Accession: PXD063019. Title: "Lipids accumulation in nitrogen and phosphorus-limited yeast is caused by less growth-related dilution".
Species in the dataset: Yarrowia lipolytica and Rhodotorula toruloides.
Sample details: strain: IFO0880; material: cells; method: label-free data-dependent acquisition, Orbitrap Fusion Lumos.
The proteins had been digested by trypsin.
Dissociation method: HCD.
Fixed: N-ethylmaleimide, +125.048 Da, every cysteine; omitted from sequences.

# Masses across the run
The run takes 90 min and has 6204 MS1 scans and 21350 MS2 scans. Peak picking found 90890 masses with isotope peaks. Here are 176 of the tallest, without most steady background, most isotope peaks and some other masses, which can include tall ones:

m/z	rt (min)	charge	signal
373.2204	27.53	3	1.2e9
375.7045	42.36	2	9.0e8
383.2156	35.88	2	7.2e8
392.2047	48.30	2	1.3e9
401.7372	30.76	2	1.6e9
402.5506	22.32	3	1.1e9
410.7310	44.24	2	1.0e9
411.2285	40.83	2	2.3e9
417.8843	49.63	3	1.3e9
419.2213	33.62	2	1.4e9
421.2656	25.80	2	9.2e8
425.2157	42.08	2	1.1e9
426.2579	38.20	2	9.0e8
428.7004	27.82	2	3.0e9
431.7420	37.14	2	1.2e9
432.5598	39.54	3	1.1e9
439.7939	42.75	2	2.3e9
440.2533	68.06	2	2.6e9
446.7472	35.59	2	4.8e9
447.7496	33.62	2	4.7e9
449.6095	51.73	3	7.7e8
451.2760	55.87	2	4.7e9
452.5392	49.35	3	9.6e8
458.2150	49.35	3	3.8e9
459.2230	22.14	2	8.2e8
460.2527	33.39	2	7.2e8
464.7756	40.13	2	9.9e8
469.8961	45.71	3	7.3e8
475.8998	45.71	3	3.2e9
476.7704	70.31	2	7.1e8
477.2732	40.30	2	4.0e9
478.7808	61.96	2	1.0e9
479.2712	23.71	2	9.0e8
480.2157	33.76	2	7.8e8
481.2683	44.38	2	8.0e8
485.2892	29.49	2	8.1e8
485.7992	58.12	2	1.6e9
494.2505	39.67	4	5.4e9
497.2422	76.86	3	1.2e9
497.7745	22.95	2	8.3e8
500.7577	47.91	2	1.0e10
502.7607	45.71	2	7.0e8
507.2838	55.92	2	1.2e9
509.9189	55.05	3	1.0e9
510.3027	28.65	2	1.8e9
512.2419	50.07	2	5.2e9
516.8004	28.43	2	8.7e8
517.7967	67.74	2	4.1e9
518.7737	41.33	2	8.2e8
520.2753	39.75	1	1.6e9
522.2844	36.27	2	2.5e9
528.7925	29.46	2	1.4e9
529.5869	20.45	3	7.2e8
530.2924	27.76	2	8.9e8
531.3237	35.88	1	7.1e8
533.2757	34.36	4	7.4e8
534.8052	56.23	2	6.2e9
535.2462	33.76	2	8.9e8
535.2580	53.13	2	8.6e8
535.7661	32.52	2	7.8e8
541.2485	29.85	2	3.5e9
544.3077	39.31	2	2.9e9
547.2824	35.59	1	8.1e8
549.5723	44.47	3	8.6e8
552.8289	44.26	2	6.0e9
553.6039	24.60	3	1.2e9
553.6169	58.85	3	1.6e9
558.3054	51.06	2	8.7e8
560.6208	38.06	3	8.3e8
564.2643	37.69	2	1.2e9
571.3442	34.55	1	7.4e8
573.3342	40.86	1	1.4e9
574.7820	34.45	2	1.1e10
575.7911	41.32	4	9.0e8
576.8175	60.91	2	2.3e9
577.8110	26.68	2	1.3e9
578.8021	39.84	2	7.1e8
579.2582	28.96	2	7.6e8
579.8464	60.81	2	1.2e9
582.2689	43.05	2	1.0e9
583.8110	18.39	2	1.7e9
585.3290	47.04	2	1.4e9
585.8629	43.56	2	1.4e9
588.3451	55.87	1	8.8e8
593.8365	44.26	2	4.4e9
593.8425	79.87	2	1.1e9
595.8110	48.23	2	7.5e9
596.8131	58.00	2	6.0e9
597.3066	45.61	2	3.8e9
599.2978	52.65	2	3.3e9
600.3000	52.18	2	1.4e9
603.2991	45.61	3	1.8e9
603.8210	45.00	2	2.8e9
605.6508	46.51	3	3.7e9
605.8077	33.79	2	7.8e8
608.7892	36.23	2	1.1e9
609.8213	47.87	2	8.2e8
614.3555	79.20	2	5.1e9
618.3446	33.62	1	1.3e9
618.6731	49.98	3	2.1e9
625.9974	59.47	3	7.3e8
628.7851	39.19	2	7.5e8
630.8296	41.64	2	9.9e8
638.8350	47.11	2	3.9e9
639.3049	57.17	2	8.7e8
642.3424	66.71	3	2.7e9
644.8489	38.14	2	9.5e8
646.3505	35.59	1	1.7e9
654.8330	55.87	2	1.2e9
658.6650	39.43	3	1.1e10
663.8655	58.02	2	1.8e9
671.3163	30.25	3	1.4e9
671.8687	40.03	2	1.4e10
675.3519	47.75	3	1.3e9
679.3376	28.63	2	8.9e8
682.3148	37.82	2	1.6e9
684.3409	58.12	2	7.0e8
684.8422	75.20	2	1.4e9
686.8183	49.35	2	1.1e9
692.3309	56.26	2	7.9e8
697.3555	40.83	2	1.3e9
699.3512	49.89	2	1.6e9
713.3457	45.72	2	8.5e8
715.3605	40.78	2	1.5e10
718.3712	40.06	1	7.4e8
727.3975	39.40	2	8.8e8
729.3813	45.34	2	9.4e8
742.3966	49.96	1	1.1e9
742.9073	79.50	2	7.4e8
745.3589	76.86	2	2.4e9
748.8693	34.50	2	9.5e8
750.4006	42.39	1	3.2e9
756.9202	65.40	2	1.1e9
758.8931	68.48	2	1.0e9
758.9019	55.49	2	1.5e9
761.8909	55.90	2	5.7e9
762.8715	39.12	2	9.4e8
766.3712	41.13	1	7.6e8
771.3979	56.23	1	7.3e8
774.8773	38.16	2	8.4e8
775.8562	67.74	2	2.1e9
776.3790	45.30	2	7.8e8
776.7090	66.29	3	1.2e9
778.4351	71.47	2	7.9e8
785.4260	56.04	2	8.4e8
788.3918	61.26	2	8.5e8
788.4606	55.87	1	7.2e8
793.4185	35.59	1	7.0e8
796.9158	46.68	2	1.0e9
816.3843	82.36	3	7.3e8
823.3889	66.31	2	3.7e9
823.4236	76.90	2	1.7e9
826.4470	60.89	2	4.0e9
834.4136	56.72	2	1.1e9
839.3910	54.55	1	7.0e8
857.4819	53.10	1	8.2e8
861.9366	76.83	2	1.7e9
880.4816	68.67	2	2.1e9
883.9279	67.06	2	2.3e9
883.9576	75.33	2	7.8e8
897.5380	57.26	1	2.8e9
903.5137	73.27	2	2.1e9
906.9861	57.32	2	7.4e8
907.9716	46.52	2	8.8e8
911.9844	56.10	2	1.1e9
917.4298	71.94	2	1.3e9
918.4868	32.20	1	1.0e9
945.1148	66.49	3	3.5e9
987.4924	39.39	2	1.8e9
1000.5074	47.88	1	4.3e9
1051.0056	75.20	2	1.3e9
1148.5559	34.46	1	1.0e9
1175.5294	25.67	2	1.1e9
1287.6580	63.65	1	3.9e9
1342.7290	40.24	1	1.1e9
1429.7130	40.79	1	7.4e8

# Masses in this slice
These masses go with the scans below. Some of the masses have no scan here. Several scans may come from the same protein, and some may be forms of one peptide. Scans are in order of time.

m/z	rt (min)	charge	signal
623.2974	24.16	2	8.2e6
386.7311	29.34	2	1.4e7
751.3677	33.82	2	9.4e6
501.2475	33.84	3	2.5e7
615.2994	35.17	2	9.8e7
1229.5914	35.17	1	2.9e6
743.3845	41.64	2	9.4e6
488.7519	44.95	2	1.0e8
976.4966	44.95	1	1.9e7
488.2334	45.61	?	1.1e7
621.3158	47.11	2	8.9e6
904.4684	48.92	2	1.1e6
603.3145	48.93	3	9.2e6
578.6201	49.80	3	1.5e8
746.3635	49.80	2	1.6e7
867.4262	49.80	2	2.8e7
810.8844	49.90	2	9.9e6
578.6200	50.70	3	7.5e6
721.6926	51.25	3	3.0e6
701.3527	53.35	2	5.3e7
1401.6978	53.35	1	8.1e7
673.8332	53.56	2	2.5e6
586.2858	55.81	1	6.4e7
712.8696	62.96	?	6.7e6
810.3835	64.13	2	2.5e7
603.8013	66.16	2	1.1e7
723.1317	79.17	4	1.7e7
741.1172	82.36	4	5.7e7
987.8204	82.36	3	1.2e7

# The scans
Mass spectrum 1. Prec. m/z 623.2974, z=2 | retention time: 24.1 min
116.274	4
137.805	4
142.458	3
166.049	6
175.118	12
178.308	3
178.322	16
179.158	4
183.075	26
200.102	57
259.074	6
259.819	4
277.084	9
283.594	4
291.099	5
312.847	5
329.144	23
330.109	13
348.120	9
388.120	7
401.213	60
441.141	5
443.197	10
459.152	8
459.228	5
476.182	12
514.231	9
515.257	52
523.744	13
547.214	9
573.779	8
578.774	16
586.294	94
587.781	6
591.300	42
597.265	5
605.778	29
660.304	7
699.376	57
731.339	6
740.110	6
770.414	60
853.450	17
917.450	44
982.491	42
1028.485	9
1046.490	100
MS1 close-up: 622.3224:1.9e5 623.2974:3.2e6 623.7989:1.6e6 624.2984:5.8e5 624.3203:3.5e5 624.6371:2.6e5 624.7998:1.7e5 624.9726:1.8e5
Shortlist:
* AQEM[Oxidation]ALANPER (99%)
Identified fragments: 175.118: y1, 183.075: b2-NH3, 200.102: b2, 259.074: int(EM[Oxidation]-H2O), 277.084: int(EM[Oxidation]), 329.144: b3, 330.109: int(EM[Oxidation]A-H2O), 348.120: int(EM[Oxidation]A), 401.213: y3, 459.152: b4-NH3, 459.228: y8²⁺, 476.182: b4, 515.257: y4, 523.744: y9²⁺, 547.214: b5, 578.774: y10-H2O²⁺, 586.294: y5, 587.781: y10²⁺, 591.300: parent-CH4SO²⁺, 660.304: b6, 699.376: y6, 731.339: b7, 770.414: y7, 853.450: y8-CH4SO, 917.450: y8, 982.491: y9-CH4SO, 1028.485: y9-H2O, 1046.490: y9

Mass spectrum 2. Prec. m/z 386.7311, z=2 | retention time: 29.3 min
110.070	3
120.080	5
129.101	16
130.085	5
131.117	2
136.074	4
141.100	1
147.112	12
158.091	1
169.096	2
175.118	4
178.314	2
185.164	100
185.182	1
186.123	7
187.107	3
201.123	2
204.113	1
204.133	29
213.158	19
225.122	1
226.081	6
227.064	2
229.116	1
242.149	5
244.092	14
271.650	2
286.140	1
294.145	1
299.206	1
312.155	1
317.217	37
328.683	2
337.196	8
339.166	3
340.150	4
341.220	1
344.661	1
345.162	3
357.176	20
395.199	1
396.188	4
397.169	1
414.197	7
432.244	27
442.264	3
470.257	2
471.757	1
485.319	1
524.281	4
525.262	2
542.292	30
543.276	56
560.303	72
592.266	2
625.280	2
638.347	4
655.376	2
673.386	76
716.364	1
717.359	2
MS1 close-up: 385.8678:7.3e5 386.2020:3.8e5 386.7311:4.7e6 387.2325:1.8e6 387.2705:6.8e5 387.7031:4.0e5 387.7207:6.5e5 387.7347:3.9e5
Shortlist:
* VLQDLGK (70%)
* VLQDIGK (25%)
Identified fragments for the leading candidate: 129.101: y1-H2O, 130.085: y1-NH3, 147.112: y1, 185.164: a2, 186.123: y2-H2O, 187.107: y2-NH3, 201.123: int(DL-CO), 204.133: y2, 213.158: b2, 229.116: int(DL), 242.149: int(LQ), 244.092: int(QD), 271.650: y5-H2O²⁺, 286.140: int(DLG), 299.206: y3-H2O, 317.217: y3, 328.683: y6-NH3²⁺, 337.196: y6²⁺, 341.220: b3, 357.176: int(LQD), 414.197: int(QDLG), 432.244: y4, 470.257: int(LQDL), 542.292: y5-H2O, 543.276: y5-NH3, 560.303: y5, 655.376: y6-H2O, 673.386: y6

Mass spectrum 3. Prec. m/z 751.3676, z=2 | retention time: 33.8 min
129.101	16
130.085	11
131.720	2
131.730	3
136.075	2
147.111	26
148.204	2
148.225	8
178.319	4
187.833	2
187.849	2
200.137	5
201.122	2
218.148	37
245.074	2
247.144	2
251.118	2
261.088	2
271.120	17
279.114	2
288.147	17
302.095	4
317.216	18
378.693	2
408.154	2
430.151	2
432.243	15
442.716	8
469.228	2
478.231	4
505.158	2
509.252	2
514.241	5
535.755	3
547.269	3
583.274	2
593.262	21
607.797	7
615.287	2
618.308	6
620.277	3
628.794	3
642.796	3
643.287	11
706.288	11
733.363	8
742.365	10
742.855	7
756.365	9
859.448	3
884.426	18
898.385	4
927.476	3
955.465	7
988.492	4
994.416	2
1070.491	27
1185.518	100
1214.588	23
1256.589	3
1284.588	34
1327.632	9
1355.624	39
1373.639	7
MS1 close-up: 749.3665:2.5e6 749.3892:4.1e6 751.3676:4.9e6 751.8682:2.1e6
Shortlist:
* MRPEELQADDVAK (99%)
Identified fragments: 129.101: y1-H2O, 130.085: y1-NH3, 147.111: y1, 200.137: y2-H2O, 201.122: y2-NH3, 218.148: y2, 271.120: b2-NH3, 288.147: b2, 302.095: int(ADD), 317.216: y3, 378.693: b6²⁺, 432.243: y4, 442.716: b7²⁺, 469.228: b8-H2O²⁺, 478.231: b8²⁺, 514.241: b4, 535.755: b9²⁺, 547.269: y5, 593.262: b10²⁺, 607.797: y11²⁺, 615.287: a5, 618.308: y6, 642.796: b11²⁺, 643.287: b5, 742.365: parent-H2O²⁺, 742.855: parent-NH3²⁺, 756.365: b6, 859.448: y8, 884.426: b7, 955.465: b8, 988.492: y9, 1070.491: b9, 1185.518: b10, 1214.588: y11, 1256.589: a11, 1284.588: b11, 1327.632: a12, 1355.624: b12

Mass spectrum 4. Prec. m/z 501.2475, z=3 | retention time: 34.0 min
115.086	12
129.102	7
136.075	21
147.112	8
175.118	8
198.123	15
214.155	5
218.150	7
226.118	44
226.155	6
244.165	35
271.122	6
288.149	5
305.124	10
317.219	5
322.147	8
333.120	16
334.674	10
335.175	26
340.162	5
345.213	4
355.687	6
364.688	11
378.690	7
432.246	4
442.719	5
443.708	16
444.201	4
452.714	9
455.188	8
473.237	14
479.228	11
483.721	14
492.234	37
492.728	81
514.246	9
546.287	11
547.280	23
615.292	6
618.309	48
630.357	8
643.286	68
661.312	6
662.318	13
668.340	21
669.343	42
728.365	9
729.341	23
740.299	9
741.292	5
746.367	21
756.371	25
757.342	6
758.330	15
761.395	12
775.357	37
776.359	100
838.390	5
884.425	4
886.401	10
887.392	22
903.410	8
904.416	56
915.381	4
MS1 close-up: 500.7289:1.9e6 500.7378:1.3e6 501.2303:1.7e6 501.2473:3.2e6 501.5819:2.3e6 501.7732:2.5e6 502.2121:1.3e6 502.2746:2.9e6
The same neutral mass as scan 3, in a different charge state and at about the same time. Recurring here: scan 3's b6²⁺, b7, b7²⁺, y1, y2, y3, y4 and y6.
Shortlist:
* MRPEELQADDVAK (99%)
Identified fragments: 129.102: y1-H2O, 147.112: y1, 218.150: y2, 271.122: b2-NH3, 288.149: b2, 317.219: y3, 322.147: b5²⁺, 378.690: b6²⁺, 432.246: y4, 442.719: b7²⁺, 514.246: b4, 615.292: a5, 618.309: y6, 643.286: b5, 729.341: y7-NH3, 746.367: y7, 756.371: b6, 884.425: b7

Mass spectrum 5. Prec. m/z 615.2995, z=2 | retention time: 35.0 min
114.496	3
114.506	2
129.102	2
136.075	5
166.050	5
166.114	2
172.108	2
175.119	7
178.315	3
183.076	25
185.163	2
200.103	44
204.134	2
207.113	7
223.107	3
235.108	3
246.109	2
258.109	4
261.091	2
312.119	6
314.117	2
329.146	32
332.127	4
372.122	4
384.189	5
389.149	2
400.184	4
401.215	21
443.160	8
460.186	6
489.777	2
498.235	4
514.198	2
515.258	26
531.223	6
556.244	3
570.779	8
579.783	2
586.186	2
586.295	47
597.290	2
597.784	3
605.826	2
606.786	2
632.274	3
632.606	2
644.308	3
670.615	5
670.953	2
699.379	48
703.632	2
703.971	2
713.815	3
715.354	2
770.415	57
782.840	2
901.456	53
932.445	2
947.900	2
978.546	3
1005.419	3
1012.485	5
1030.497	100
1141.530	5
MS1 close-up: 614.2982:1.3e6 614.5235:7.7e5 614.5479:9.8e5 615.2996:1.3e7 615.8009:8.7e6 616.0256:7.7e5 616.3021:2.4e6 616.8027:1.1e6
Against scan 1, this peptide measures about 16.00 Da lighter. The peaks in common include scan 1's b2, b3, y1, y3, y4, y5, y6 and y7. Shifted by that mass: scan 1's b4 to 460.186, b5 to 531.223, b6 to 644.308, y8 to 901.456, y9 to 1030.497.
Shortlist:
* AQEMALANPER (99%)
Identified fragments: 172.108: a2, 175.119: y1, 183.076: b2-NH3, 200.103: b2, 258.109: int(QE), 261.091: int(EM), 312.119: b3-NH3, 314.117: int(EMA-H2O), 329.146: b3, 332.127: int(EMA), 384.189: y3-NH3, 389.149: int(QEM), 401.215: y3, 443.160: b4-NH3, 460.186: b4, 498.235: y4-NH3, 514.198: b5-NH3, 515.258: y4, 531.223: b5, 570.779: y10-H2O²⁺, 579.783: y10²⁺, 586.295: y5, 606.786: parent-NH3²⁺, 644.308: b6, 699.379: y6, 770.415: y7, 901.456: y8, 1012.485: y9-H2O, 1030.497: y9, 1141.530: y10-NH3

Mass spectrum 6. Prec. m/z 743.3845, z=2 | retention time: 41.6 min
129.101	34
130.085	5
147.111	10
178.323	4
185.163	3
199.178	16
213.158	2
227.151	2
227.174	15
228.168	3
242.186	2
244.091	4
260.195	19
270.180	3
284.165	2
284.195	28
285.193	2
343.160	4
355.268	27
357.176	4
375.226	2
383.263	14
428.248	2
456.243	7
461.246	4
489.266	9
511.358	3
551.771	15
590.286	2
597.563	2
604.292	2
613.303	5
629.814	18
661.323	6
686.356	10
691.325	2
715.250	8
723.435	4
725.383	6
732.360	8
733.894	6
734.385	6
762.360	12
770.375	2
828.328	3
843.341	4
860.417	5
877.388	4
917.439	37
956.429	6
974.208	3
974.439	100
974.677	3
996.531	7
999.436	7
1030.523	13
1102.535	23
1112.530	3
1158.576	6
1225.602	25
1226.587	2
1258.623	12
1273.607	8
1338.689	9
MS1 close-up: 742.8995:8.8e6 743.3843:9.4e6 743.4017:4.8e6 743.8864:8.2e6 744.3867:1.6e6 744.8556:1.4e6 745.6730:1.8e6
Shortlist:
* VLDGAIGQAAEAQSR (99%)
Identified fragments: 185.163: a2, 213.158: b2, 428.248: a5, 456.243: b5, 461.246: y4, 590.286: y5, 661.323: y6, 732.360: y7, 734.385: parent-H2O²⁺, 860.417: y8, 917.439: y9, 1030.523: y10, 1158.576: y12, 1273.607: y13

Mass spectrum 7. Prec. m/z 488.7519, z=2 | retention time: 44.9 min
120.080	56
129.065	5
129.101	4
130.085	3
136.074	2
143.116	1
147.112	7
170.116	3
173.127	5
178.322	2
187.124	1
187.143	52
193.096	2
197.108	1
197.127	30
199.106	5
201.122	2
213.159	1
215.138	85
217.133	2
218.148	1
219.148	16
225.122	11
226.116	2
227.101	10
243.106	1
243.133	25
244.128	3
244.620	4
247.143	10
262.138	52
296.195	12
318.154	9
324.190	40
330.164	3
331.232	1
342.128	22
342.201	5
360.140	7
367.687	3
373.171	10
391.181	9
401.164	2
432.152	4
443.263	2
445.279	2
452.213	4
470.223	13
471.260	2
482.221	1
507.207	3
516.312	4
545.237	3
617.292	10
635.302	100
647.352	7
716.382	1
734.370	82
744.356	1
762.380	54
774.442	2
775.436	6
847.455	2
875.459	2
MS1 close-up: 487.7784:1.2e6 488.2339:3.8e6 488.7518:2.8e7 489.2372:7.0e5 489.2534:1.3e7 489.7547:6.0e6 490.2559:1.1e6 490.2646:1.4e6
Shortlist:
* EIVFPEDK (95%)
Identified fragments: 120.080: imm F, 129.101: y1-H2O, 130.085: y1-NH3, 147.112: y1, 199.106: int(PE-CO), 213.159: int(IV), 215.138: a2, 219.148: int(VF-CO), 225.122: b2-H2O, 227.101: int(PE), 243.133: b2, 244.128: y2-H2O, 244.620: y4²⁺, 247.143: int(VF), 262.138: y2, 318.154: y5²⁺, 324.190: b3-H2O, 342.128: int(PED), 342.201: b3, 367.687: y6²⁺, 373.171: y3-H2O, 391.181: y3, 470.223: y4-H2O, 471.260: b4-H2O, 617.292: y5-H2O, 635.302: y5, 734.370: y6, 847.455: y7
Probable co-eluting peptide: TIDMANIAK [z=2] - 218.148: y2, 330.164: b3, 331.232: y3, 516.312: y5, 647.352: y6, 762.380: y7, 875.459: y8

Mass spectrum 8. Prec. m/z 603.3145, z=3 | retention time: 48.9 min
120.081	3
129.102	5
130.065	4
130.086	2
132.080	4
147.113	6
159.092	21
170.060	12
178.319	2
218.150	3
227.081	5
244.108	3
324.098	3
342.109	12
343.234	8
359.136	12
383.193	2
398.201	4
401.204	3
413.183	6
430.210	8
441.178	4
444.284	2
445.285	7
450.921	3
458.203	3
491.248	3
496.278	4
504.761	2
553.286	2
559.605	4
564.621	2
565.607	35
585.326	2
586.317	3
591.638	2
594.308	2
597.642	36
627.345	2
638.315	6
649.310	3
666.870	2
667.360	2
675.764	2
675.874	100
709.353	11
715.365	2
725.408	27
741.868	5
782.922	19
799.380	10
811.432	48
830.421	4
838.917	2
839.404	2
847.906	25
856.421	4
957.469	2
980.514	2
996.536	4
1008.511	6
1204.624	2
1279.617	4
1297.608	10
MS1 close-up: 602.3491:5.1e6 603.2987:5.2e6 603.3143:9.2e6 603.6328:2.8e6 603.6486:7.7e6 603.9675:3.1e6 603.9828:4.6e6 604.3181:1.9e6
Shortlist:
* WGDVPTRPALEGGEPVK (99%)
Identified fragments: 129.102: y1-H2O, 130.086: y1-NH3, 147.113: y1, 159.092: imm W, 244.108: b2, 343.234: y3, 359.136: b3, 430.210: a4, 458.203: b4, 586.317: y6, 597.642: parent-NH3³⁺, 627.345: y12²⁺, 666.870: y13-H2O²⁺, 667.360: y13-NH3²⁺, 675.874: y13²⁺, 715.365: y7, 725.408: y14²⁺, 782.922: y15²⁺, 811.432: y16²⁺, 996.536: y10, 1204.624: b11-H2O
Probable co-eluting peptide: IPDGKPENTFAFSGEAK [z=3] - 218.150: y2, 383.193: b4, 491.248: y5, 638.315: y6, 709.353: y7, 856.421: y8, 957.469: y9, 1297.608: y12

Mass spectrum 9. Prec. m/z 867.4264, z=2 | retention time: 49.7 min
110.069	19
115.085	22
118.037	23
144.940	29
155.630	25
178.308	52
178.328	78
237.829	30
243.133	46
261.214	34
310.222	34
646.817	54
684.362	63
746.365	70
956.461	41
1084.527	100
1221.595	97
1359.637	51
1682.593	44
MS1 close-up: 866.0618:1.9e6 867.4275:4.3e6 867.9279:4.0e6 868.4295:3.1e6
Shortlist:
* LEAQAHGATFFGEVEK (90%)
Identified fragments: 110.069: imm H, 243.133: b2, 646.817: y12²⁺, 746.365: y14²⁺, 956.461: y8, 1084.527: y10, 1221.595: y11, 1359.637: b13

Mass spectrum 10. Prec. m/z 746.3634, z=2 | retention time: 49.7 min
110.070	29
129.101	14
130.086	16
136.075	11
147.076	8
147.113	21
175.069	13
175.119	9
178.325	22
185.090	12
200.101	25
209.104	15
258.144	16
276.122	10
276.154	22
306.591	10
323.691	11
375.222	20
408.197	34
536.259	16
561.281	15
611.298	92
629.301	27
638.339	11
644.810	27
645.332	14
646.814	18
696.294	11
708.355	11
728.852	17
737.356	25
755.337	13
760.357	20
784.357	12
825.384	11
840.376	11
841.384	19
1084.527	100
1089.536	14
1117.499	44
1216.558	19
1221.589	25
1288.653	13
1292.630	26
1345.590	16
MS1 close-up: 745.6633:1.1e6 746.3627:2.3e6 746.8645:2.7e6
Compared with scan 9, the neutral mass is about 242.13 Da lighter. The two peak together, so the shorter may have broken off the longer in the ion source. Recurring here: that scan's y10, y11 and y12²⁺. Moved by the same mass: that scan's b13 to 1117.499 (b11 here).
Shortlist:
* AQAHGATFFGEVEK (99%)
Identified fragments: 110.070: imm H, 129.101: y1-H2O, 130.086: y1-NH3, 147.113: y1, 200.101: b2, 209.104: int(AH), 258.144: y2-H2O, 276.154: y2, 375.222: y3, 408.197: b4, 536.259: b6, 561.281: y5, 611.298: y11²⁺, 646.814: y12²⁺, 708.355: y6, 737.356: parent-H2O²⁺, 1084.527: y10, 1117.499: b11, 1216.558: b12, 1221.589: y11, 1292.630: y12

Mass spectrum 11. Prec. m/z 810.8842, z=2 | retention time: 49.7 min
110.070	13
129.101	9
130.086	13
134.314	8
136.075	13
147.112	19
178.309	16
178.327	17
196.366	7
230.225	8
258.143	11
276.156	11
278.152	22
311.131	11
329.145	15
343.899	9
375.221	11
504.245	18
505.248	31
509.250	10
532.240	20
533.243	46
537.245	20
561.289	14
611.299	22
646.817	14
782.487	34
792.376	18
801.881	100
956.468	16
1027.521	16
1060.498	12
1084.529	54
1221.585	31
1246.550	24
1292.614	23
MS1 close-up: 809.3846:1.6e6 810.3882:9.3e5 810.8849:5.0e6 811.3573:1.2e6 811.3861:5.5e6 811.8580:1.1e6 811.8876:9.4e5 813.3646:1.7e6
Relative to scan 9, this peptide measures about 113.08 Da lighter. The peaks in common include that scan's y8, y10, y11 and y12²⁺. Moved by the same mass: scan 9's b13 to 1246.550 (b12 here).
Shortlist:
* EAQAHGATFFGEVEK (99%)
Identified fragments: 110.070: imm H, 129.101: y1-H2O, 130.086: y1-NH3, 147.112: y1, 258.143: y2-H2O, 276.156: y2, 311.131: b3-H2O, 329.145: b3, 375.221: y3, 505.248: y9-H2O²⁺, 509.250: a5, 537.245: b5, 561.289: y5, 611.299: y11²⁺, 646.817: y12²⁺, 801.881: parent-H2O²⁺, 956.468: y8, 1027.521: y9, 1060.498: b10, 1084.529: y10, 1221.585: y11, 1246.550: b12, 1292.614: y12

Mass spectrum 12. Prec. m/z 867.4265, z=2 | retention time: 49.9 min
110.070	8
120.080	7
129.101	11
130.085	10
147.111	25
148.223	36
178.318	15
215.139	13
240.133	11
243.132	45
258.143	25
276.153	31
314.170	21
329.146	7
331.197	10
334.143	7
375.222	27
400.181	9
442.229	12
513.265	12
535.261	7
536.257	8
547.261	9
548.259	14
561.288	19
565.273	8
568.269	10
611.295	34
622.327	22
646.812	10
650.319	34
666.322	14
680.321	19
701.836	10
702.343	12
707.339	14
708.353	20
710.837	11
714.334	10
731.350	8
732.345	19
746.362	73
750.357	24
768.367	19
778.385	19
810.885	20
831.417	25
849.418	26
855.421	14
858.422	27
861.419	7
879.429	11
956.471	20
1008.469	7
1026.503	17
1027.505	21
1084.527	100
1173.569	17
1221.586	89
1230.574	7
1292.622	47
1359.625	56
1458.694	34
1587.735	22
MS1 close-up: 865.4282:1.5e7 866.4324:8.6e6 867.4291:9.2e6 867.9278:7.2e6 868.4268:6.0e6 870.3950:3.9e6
Same precursor as scan 9 and at about the same time. The peaks in common include that scan's b2, b13, y8, y10, y11, y12²⁺ and y14²⁺.
Shortlist:
* LEAQAHGATFFGEVEK (99%)
Identified fragments: 110.070: imm H, 120.080: imm F, 129.101: y1-H2O, 130.085: y1-NH3, 147.111: y1, 215.139: a2, 243.132: b2, 258.143: y2-H2O, 276.153: y2, 314.170: b3, 329.146: int(EAQ), 375.222: y3, 400.181: int(EAQA), 442.229: b4, 513.265: b5, 561.288: y5, 611.295: y11²⁺, 622.327: a6, 646.812: y12²⁺, 650.319: b6, 680.321: b13²⁺, 701.836: y13-H2O²⁺, 702.343: y13-H2O²⁺ 13C, 707.339: b7, 708.353: y6, 710.837: y13²⁺, 746.362: y14²⁺, 778.385: b8, 810.885: y15²⁺, 855.421: y7, 858.422: parent-H2O²⁺, 861.419: b9-H2O, 879.429: b9, 956.471: y8, 1026.503: b10, 1027.505: y9, 1084.527: y10, 1173.569: b11, 1221.586: y11, 1230.574: b12, 1292.622: y12, 1359.625: b13, 1458.694: b14, 1587.735: b15

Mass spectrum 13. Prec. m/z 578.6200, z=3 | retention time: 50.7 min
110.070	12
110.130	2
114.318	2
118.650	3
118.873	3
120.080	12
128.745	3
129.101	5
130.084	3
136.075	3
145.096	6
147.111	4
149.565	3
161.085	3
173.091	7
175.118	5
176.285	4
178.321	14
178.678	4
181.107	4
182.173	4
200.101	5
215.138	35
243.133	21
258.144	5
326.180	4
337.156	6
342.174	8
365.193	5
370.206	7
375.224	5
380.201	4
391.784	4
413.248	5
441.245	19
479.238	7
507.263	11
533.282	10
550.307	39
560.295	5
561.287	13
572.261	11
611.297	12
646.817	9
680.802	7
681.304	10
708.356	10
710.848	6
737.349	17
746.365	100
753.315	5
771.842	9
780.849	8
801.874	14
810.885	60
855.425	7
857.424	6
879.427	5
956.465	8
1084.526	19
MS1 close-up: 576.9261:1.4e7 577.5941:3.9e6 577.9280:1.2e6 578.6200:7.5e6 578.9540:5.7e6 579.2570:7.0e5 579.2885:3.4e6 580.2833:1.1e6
The same neutral mass as scan 9, in a different charge state. The peaks in common include scan 9's b2, y8, y10, y12²⁺ and y14²⁺.
Shortlist:
* LEAQAHGATFFGEVEK (99%)
Identified fragments: 110.070: imm H, 120.080: imm F, 129.101: y1-H2O, 130.084: y1-NH3, 145.096: int(AT-CO), 147.111: y1, 173.091: int(AT), 200.101: int(AQ), 215.138: a2, 243.133: b2, 258.144: y2-H2O, 375.224: y3, 561.287: y5, 611.297: y11²⁺, 646.817: y12²⁺, 708.356: y6, 710.848: y13²⁺, 737.349: y14-H2O²⁺, 746.365: y14²⁺, 801.874: y15-H2O²⁺, 810.885: y15²⁺, 855.425: y7, 879.427: b9, 956.465: y8, 1084.526: y10

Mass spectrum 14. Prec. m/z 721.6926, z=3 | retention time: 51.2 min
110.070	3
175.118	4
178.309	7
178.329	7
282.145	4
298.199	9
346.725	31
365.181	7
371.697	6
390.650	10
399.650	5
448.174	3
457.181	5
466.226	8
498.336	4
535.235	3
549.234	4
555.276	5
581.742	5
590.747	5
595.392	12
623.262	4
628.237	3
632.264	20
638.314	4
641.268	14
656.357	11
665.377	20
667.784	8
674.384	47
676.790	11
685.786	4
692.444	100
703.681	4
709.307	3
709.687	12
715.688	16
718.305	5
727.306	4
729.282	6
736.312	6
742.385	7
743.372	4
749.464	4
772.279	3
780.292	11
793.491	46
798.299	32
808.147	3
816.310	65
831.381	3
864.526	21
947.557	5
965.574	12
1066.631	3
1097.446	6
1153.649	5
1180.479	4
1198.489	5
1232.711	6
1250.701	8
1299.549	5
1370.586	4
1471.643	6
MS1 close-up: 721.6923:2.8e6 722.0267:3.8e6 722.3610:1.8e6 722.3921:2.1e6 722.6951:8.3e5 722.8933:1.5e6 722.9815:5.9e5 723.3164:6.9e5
Shortlist:
* HN[Deamidated]GGSSSTSPPSTTATPPPLLR (90%)
Identified fragments: 110.070: imm H, 175.118: y1, 282.145: int(SPP), 298.199: y5²⁺, 346.725: y6²⁺, 399.650: b9-H2O²⁺, 448.174: b10-H2O²⁺, 457.181: b10²⁺, 498.336: y4, 549.234: b12²⁺, 555.276: int(PPSTTA), 590.747: b13-H2O²⁺, 595.392: y5, 628.237: b7, 641.268: b14-H2O²⁺, 665.377: y13-H2O²⁺, 674.384: y13²⁺, 676.790: b15-H2O²⁺, 685.786: b15²⁺, 692.444: y6, 715.688: parent-H2O³⁺, 727.306: b16-H2O²⁺, 729.282: b8, 736.312: b16²⁺, 793.491: y7, 798.299: b9-H2O, 816.310: b9, 864.526: y8, 947.557: y9-H2O, 965.574: y9, 1066.631: y10, 1097.446: b12, 1153.649: y11, 1180.479: b13-H2O, 1198.489: b13, 1232.711: y12-H2O, 1250.701: y12, 1299.549: b14, 1370.586: b15, 1471.643: b16

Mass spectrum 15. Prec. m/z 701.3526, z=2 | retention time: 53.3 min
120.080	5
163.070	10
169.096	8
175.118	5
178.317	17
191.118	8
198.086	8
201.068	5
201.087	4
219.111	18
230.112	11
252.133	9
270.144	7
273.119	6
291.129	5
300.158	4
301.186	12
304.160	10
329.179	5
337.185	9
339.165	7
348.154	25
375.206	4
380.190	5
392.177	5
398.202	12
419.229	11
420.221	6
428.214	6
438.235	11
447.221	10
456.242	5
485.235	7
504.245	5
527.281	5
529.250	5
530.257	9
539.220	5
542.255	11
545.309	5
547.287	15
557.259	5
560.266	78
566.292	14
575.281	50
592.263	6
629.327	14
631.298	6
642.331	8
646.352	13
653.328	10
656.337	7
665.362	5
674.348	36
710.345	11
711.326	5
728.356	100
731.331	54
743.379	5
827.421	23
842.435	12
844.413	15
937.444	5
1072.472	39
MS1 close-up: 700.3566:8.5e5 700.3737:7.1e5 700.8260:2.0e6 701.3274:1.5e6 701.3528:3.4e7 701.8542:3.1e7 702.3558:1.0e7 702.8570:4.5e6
Shortlist:
* FAEVGAVPAPATQSG (99%)
Identified fragments: 120.080: imm F, 163.070: y2, 169.096: int(PA), 191.118: a2, 201.087: int(AE), 219.111: b2, 230.112: int(TQ), 252.133: int(PAT-H2O), 270.144: int(PAT), 273.119: y3-H2O, 291.129: y3, 337.185: int(PAPA), 348.154: b3, 392.177: y4, 398.202: int(PATQ), 419.229: a4, 438.235: int(PAPAT), 447.221: b4, 485.235: int(PATQS), 504.245: b5, 542.255: y6-H2O, 547.287: a6, 560.266: y6, 566.292: int(PAPATQ), 575.281: b6, 631.298: y7, 646.352: a7, 656.337: b7-H2O, 674.348: b7, 710.345: y8-H2O, 711.326: y8-NH3, 728.356: y8, 827.421: y9, 842.435: b9

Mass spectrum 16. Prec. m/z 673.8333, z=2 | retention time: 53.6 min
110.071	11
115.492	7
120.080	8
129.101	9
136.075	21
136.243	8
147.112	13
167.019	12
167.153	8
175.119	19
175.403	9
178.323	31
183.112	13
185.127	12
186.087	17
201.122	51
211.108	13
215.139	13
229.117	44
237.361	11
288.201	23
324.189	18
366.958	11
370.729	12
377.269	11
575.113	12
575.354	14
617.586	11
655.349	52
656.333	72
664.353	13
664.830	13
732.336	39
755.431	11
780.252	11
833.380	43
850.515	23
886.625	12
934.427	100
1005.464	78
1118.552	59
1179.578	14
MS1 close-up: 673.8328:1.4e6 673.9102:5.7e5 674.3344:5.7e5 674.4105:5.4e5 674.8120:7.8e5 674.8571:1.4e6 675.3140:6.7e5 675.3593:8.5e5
Shortlist:
* EVLATTSECLR (99%)
Identified fragments: 175.119: y1, 185.127: int(LA), 201.122: a2, 211.108: b2-H2O, 229.117: b2, 288.201: y2, 324.189: b3-H2O, 664.830: parent-H2O²⁺, 732.336: y5, 833.380: y6, 934.427: y7, 1005.464: y8, 1118.552: y9

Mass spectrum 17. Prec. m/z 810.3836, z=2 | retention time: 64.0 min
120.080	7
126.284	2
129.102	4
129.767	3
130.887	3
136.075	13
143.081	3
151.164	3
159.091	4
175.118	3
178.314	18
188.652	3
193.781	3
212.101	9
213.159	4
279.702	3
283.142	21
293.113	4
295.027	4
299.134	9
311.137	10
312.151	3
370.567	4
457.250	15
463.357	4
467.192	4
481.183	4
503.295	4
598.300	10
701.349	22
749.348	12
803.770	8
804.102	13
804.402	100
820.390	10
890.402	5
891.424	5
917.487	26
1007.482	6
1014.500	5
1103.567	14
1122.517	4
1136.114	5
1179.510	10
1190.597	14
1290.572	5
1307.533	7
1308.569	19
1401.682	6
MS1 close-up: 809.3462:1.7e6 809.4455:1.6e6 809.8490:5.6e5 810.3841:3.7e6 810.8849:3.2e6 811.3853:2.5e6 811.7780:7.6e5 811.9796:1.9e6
Shortlist:
* SMPNSWLPSYPQGR (99%)
Identified fragments: 136.075: imm Y, 159.091: imm W, 175.118: y1, 212.101: int(PN), 283.142: int(PQG), 299.134: int(PNS), 457.250: y4, 598.300: int(PNSWL), 701.349: y12²⁺, 804.402: y7, 917.487: y8, 1103.567: y9, 1190.597: y10, 1401.682: y12

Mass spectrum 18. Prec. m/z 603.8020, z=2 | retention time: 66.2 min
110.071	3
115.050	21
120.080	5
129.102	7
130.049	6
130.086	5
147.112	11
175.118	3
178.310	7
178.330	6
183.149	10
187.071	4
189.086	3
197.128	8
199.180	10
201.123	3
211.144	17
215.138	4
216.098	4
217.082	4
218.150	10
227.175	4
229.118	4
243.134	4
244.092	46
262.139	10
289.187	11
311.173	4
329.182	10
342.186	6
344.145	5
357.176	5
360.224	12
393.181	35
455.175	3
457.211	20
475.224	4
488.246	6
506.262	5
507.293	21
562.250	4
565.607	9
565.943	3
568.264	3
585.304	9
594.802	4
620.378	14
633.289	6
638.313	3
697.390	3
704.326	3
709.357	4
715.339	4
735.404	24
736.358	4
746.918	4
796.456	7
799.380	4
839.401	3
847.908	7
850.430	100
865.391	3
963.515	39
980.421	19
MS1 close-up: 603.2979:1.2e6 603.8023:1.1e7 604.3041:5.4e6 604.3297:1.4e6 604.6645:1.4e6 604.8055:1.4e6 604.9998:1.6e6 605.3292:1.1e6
Shortlist:
* GGEIDDIFAAAK (99%)
Identified fragments: 115.050: b2, 120.080: imm F, 129.102: y1-H2O, 130.086: y1-NH3, 147.112: y1, 187.071: int(GE), 201.123: y2-NH3, 215.138: int(EI-CO), 216.098: a3, 218.150: y2, 229.118: int(ID), 243.134: int(EI), 244.092: b3, 289.187: y3, 329.182: a4, 344.145: int(IDD), 357.176: b4, 360.224: y4, 507.293: y5, 594.802: parent-H2O²⁺, 620.378: y6, 735.404: y7, 850.430: y8, 963.515: y9

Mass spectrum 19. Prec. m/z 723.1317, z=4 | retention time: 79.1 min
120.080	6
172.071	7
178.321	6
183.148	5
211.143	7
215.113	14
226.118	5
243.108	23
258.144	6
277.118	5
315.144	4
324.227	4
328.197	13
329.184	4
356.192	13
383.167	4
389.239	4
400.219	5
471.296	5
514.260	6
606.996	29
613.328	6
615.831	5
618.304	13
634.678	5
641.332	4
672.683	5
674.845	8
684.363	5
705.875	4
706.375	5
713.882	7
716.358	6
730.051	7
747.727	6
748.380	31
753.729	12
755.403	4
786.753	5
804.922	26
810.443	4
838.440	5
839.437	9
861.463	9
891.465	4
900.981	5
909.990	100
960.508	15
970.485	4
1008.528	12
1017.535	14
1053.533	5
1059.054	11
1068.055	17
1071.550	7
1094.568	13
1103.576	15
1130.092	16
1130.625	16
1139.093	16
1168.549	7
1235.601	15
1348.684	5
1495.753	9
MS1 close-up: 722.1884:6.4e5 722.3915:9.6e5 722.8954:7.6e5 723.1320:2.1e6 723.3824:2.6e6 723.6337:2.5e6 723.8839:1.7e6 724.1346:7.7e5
Shortlist:
* GGGAISAVAATNTPIIFIGTGEHLHDLEK (99%)
Identified fragments: 120.080: imm F, 172.071: b3, 183.148: int(PI-CO), 211.143: int(PI), 215.113: a4, 243.108: b4, 258.144: y2-H2O, 324.227: int(PII), 328.197: a5, 329.184: int(GAIS), 356.192: b5, 389.239: y3, 471.296: int(PIIF), 514.260: b7, 606.996: y16³⁺, 613.328: b8, 618.304: y11²⁺, 674.845: y12²⁺, 684.363: b9, 748.380: y13²⁺, 755.403: b10, 804.922: y14²⁺, 838.440: b11-H2O, 861.463: y15²⁺, 891.465: y7, 900.981: y16-H2O²⁺, 909.990: y16²⁺, 960.508: y17²⁺, 970.485: b12, 1008.528: y18-H2O²⁺, 1017.535: y18²⁺, 1053.533: b13-H2O, 1059.054: y19-H2O²⁺, 1068.055: y19²⁺, 1071.550: b13, 1094.568: y20-H2O²⁺, 1103.576: y20²⁺, 1130.092: y21-H2O²⁺, 1139.093: y21²⁺, 1235.601: y11, 1348.684: y12, 1495.753: y13

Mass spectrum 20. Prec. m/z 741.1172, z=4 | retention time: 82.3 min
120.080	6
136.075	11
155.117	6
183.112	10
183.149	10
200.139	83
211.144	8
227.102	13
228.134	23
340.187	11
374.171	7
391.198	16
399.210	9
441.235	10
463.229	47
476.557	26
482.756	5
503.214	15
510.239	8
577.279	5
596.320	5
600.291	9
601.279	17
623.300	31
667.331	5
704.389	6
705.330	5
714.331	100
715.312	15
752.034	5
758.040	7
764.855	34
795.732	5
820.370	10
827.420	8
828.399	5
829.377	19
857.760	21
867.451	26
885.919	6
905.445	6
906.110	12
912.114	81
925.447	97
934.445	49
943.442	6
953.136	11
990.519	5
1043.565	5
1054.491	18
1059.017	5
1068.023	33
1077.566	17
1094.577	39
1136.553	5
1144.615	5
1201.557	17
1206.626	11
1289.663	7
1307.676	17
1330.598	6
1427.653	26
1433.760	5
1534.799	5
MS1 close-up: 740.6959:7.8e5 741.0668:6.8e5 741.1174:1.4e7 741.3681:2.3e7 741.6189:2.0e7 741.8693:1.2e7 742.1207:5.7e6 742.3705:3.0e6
Shortlist:
* NLYWIHPAVPIETPEFEPLNSDHSR (99%)
Identified fragments: 120.080: imm F, 136.075: imm Y, 183.149: int(PI-CO), 200.139: a2, 211.144: int(PI), 227.102: int(PE), 228.134: b2, 340.187: int(PIE), 374.171: b3-NH3, 391.198: b3, 399.210: y3, 441.235: int(PIET), 463.229: y8²⁺, 476.557: y12³⁺, 503.214: int(PEFE), 510.239: y13³⁺, 577.279: b4, 596.320: b10²⁺, 600.291: int(YWIH), 623.300: y16³⁺, 667.331: int(PIETPE), 705.330: y12-H2O²⁺, 714.331: y12²⁺, 715.312: y6, 758.040: y20³⁺, 764.855: y13²⁺, 795.732: y21³⁺, 820.370: y14-H2O²⁺, 827.420: b6, 828.399: y7, 829.377: y14²⁺, 857.760: y22³⁺, 885.919: y15²⁺, 912.114: y23³⁺, 925.447: y8, 934.445: y16²⁺, 1054.491: y9, 1059.017: b18-NH3²⁺, 1068.023: y19²⁺, 1094.577: b9, 1136.553: y20²⁺, 1201.557: y10, 1330.598: y11, 1427.653: y12, 1433.760: b12, 1534.799: b13

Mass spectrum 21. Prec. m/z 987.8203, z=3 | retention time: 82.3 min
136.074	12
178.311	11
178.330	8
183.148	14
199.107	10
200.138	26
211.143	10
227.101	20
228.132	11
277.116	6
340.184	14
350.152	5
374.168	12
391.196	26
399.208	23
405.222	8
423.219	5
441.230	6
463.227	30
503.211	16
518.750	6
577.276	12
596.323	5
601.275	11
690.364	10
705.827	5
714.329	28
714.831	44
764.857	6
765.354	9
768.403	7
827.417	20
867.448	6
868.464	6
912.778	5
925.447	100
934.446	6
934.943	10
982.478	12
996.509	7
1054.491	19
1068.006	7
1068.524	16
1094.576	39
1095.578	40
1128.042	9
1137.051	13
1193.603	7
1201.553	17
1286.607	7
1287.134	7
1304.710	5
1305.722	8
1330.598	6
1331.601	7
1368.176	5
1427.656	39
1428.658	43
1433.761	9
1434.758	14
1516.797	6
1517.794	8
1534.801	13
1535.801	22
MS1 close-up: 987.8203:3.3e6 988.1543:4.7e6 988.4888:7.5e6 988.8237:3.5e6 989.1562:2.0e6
The same neutral mass as scan 20, in a different charge state and at about the same time. Shared peaks include that scan's y9, y10, y11, y12, y12²⁺, y13²⁺, y16²⁺ and y19²⁺.
Shortlist:
* NLYWIHPAVPIETPEFEPLNSDHSR (99%)
Identified fragments: 136.074: imm Y, 183.148: int(PI-CO), 199.107: int(TP), 200.138: a2, 211.143: int(PI), 227.101: int(PE), 228.132: b2, 277.116: int(EF), 340.184: int(PIE), 350.152: int(YW), 374.168: b3-NH3, 391.196: b3, 399.208: y3, 405.222: int(HPAV), 441.230: int(PIET), 463.227: y8²⁺, 503.211: int(PEFE), 518.750: y9-H2O²⁺, 577.276: b4, 596.323: b10²⁺, 601.275: y5, 690.364: b5, 705.827: y12-NH3²⁺, 714.329: y12²⁺, 714.831: y12²⁺ 13C, 764.857: y13²⁺, 765.354: y13²⁺ 13C, 827.417: b6, 925.447: y8, 934.446: y16²⁺, 934.943: y16²⁺ 13C, 1054.491: y9, 1068.006: y19²⁺, 1094.576: b9, 1095.578: b9 13C, 1128.042: y20-NH3²⁺, 1201.553: y10, 1304.710: b11, 1305.722: b11 13C, 1330.598: y11, 1331.601: y11 13C, 1427.656: y12, 1428.658: y12 13C, 1433.761: b12, 1434.758: b12 13C, 1516.797: b13-H2O, 1517.794: b13-NH3, 1534.801: b13, 1535.801: b13 13C

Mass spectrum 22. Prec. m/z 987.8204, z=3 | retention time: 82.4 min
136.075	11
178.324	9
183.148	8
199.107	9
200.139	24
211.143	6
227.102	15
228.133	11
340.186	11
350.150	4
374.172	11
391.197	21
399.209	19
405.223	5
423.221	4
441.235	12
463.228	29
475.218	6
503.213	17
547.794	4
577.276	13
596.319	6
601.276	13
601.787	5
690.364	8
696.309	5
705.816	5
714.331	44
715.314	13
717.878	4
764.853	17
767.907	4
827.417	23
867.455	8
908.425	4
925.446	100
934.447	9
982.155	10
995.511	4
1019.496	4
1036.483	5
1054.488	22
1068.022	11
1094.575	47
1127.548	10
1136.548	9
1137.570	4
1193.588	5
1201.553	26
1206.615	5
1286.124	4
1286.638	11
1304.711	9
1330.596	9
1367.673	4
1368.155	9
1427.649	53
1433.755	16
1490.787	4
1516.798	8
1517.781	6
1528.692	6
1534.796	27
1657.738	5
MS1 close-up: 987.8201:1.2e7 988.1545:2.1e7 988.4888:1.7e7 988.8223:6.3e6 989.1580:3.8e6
Same precursor as scan 21 and at about the same time. Shared peaks include that scan's y9, y10, y11, y12, y12²⁺, y13²⁺, y16²⁺ and y19²⁺.
Shortlist:
* NLYWIHPAVPIETPEFEPLNSDHSR (99%)
Identified fragments: 136.075: imm Y, 183.148: int(PI-CO), 199.107: int(TP), 200.139: a2, 211.143: int(PI), 227.102: int(PE), 228.133: b2, 340.186: int(PIE), 350.150: int(YW), 374.172: b3-NH3, 391.197: b3, 399.209: y3, 405.223: int(HPAV), 441.235: int(PIET), 463.228: y8²⁺, 475.218: int(TPEF), 503.213: int(PEFE), 547.794: b9²⁺, 577.276: b4, 596.319: b10²⁺, 601.276: y5, 690.364: b5, 705.816: y12-NH3²⁺, 714.331: y12²⁺, 715.314: y6, 764.853: y13²⁺, 767.907: b13²⁺, 827.417: b6, 908.425: y8-NH3, 925.446: y8, 934.447: y16²⁺, 982.155: parent-NH3³⁺, 995.511: b8, 1019.496: y18²⁺, 1036.483: y9-H2O, 1054.488: y9, 1068.022: y19²⁺, 1094.575: b9, 1127.548: y20-H2O²⁺, 1136.548: y20²⁺, 1201.553: y10, 1286.124: y22²⁺, 1304.711: b11, 1330.596: y11, 1367.673: y23²⁺, 1427.649: y12, 1433.755: b12, 1516.798: b13-H2O, 1517.781: b13-NH3, 1528.692: y13, 1534.796: b13, 1657.738: y14

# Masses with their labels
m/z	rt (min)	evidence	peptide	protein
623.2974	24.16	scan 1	AQEM[Oxidation]ALANPER	signal-recognition-particle GTPase (A0A0K3CGN9)
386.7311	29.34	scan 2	VLQDLGK (I or L uncertain)	signal-recognition-particle GTPase (A0A0K3CGN9)
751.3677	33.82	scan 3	MRPEELQADDVAK	BY PROTMAP: gi|342320177|gb|EGU12119.1| WD-repeat-containing protein [Rhodotorula glutinis ATCC 204091] (A0A0K3CR65)
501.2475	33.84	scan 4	MRPEELQADDVAK	BY PROTMAP: gi|342320177|gb|EGU12119.1| WD-repeat-containing protein [Rhodotorula glutinis ATCC 204091] (A0A0K3CR65)
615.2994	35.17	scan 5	AQEMALANPER	signal-recognition-particle GTPase (A0A0K3CGN9)
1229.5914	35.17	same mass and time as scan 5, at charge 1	AQEMALANPER	signal-recognition-particle GTPase (A0A0K3CGN9)
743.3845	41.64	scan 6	VLDGAIGQAAEAQSR	signal-recognition-particle GTPase (A0A0K3CGN9)
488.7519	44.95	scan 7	EIVFPEDK	Small ribosomal subunit protein mS23 (A0A0K3CA25)
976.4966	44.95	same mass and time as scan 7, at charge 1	EIVFPEDK	Small ribosomal subunit protein mS23 (A0A0K3CA25)
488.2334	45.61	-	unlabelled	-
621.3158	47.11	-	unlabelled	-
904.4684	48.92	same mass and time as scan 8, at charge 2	WGDVPTRPALEGGEPVK	Small ribosomal subunit protein mS23 (A0A0K3CA25)
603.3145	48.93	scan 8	WGDVPTRPALEGGEPVK	Small ribosomal subunit protein mS23 (A0A0K3CA25)
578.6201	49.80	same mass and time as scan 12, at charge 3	LEAQAHGATFFGEVEK	Small ribosomal subunit protein mS23 (A0A0K3CA25)
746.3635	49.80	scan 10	AQAHGATFFGEVEK	Small ribosomal subunit protein mS23 (A0A0K3CA25)
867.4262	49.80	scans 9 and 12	LEAQAHGATFFGEVEK	Small ribosomal subunit protein mS23 (A0A0K3CA25)
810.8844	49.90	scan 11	EAQAHGATFFGEVEK	Small ribosomal subunit protein mS23 (A0A0K3CA25)
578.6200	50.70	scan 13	LEAQAHGATFFGEVEK	Small ribosomal subunit protein mS23 (A0A0K3CA25)
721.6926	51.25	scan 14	HN[Deamidated]GGSSSTSPPSTTATPPPLLR	BY PROTMAP: gi|342320177|gb|EGU12119.1| WD-repeat-containing protein [Rhodotorula glutinis ATCC 204091] (A0A0K3CR65)
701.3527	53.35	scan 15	FAEVGAVPAPATQSG	Small ribosomal subunit protein mS23 (A0A0K3CA25)
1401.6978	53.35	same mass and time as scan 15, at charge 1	FAEVGAVPAPATQSG	Small ribosomal subunit protein mS23 (A0A0K3CA25)
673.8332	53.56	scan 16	EVLATTSECLR	BY PROTMAP: gi|342320177|gb|EGU12119.1| WD-repeat-containing protein [Rhodotorula glutinis ATCC 204091] (A0A0K3CR65)
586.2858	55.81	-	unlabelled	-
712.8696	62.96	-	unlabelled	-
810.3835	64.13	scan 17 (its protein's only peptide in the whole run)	SMPNSWLPSYPQGR	Squalene monooxygenase (A0A0K3CH94) (rests on one peptide)
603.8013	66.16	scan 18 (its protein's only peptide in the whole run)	GGEIDDIFAAAK	DUF1764 family protein (A0A511KEC3) (rests on one peptide)
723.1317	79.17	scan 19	GGGAISAVAATNTPIIFIGTGEHLHDLEK	signal-recognition-particle GTPase (A0A0K3CGN9)
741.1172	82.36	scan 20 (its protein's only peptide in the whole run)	NLYWIHPAVPIETPEFEPLNSDHSR	BY PROTMAP: gi|647396817|emb|CDR39393.1| RHTO0S04e04698g1_1 [Rhodosporidium toruloides] (A0A0K3CJ41) (rests on one peptide)
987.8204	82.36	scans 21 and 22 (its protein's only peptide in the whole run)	NLYWIHPAVPIETPEFEPLNSDHSR	BY PROTMAP: gi|647396817|emb|CDR39393.1| RHTO0S04e04698g1_1 [Rhodosporidium toruloides] (A0A0K3CJ41) (rests on one peptide)

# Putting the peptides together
- Scans 1, 2, 5, 6 and 19: 4 peptides of signal-recognition-particle GTPase (FGENESH: predicted gene_3.628, A0A0K3CGN9). These scans cover residues 2-8, 235-249, 271-299 and 322-332 of its 612 residues.
- Scans 3, 4, 14 and 16: 3 peptides of BY PROTMAP: gi|342320177|gb|EGU12119.1| WD-repeat-containing protein [Rhodotorula glutinis ATCC 204091] (FGENESH: predicted gene_11.53, A0A0K3CR65). These scans cover residues 243-255, 532-542 and 684-705 of its 844 residues.
- Scans 7, 8, 9, 10, 11, 12, 13 and 15: 6 peptides of Small ribosomal subunit protein mS23 (FGENESH: predicted gene_2.537, A0A0K3CA25). These scans cover residues 123-130, 223-238, 295-311 and 324-338 of its 338 residues.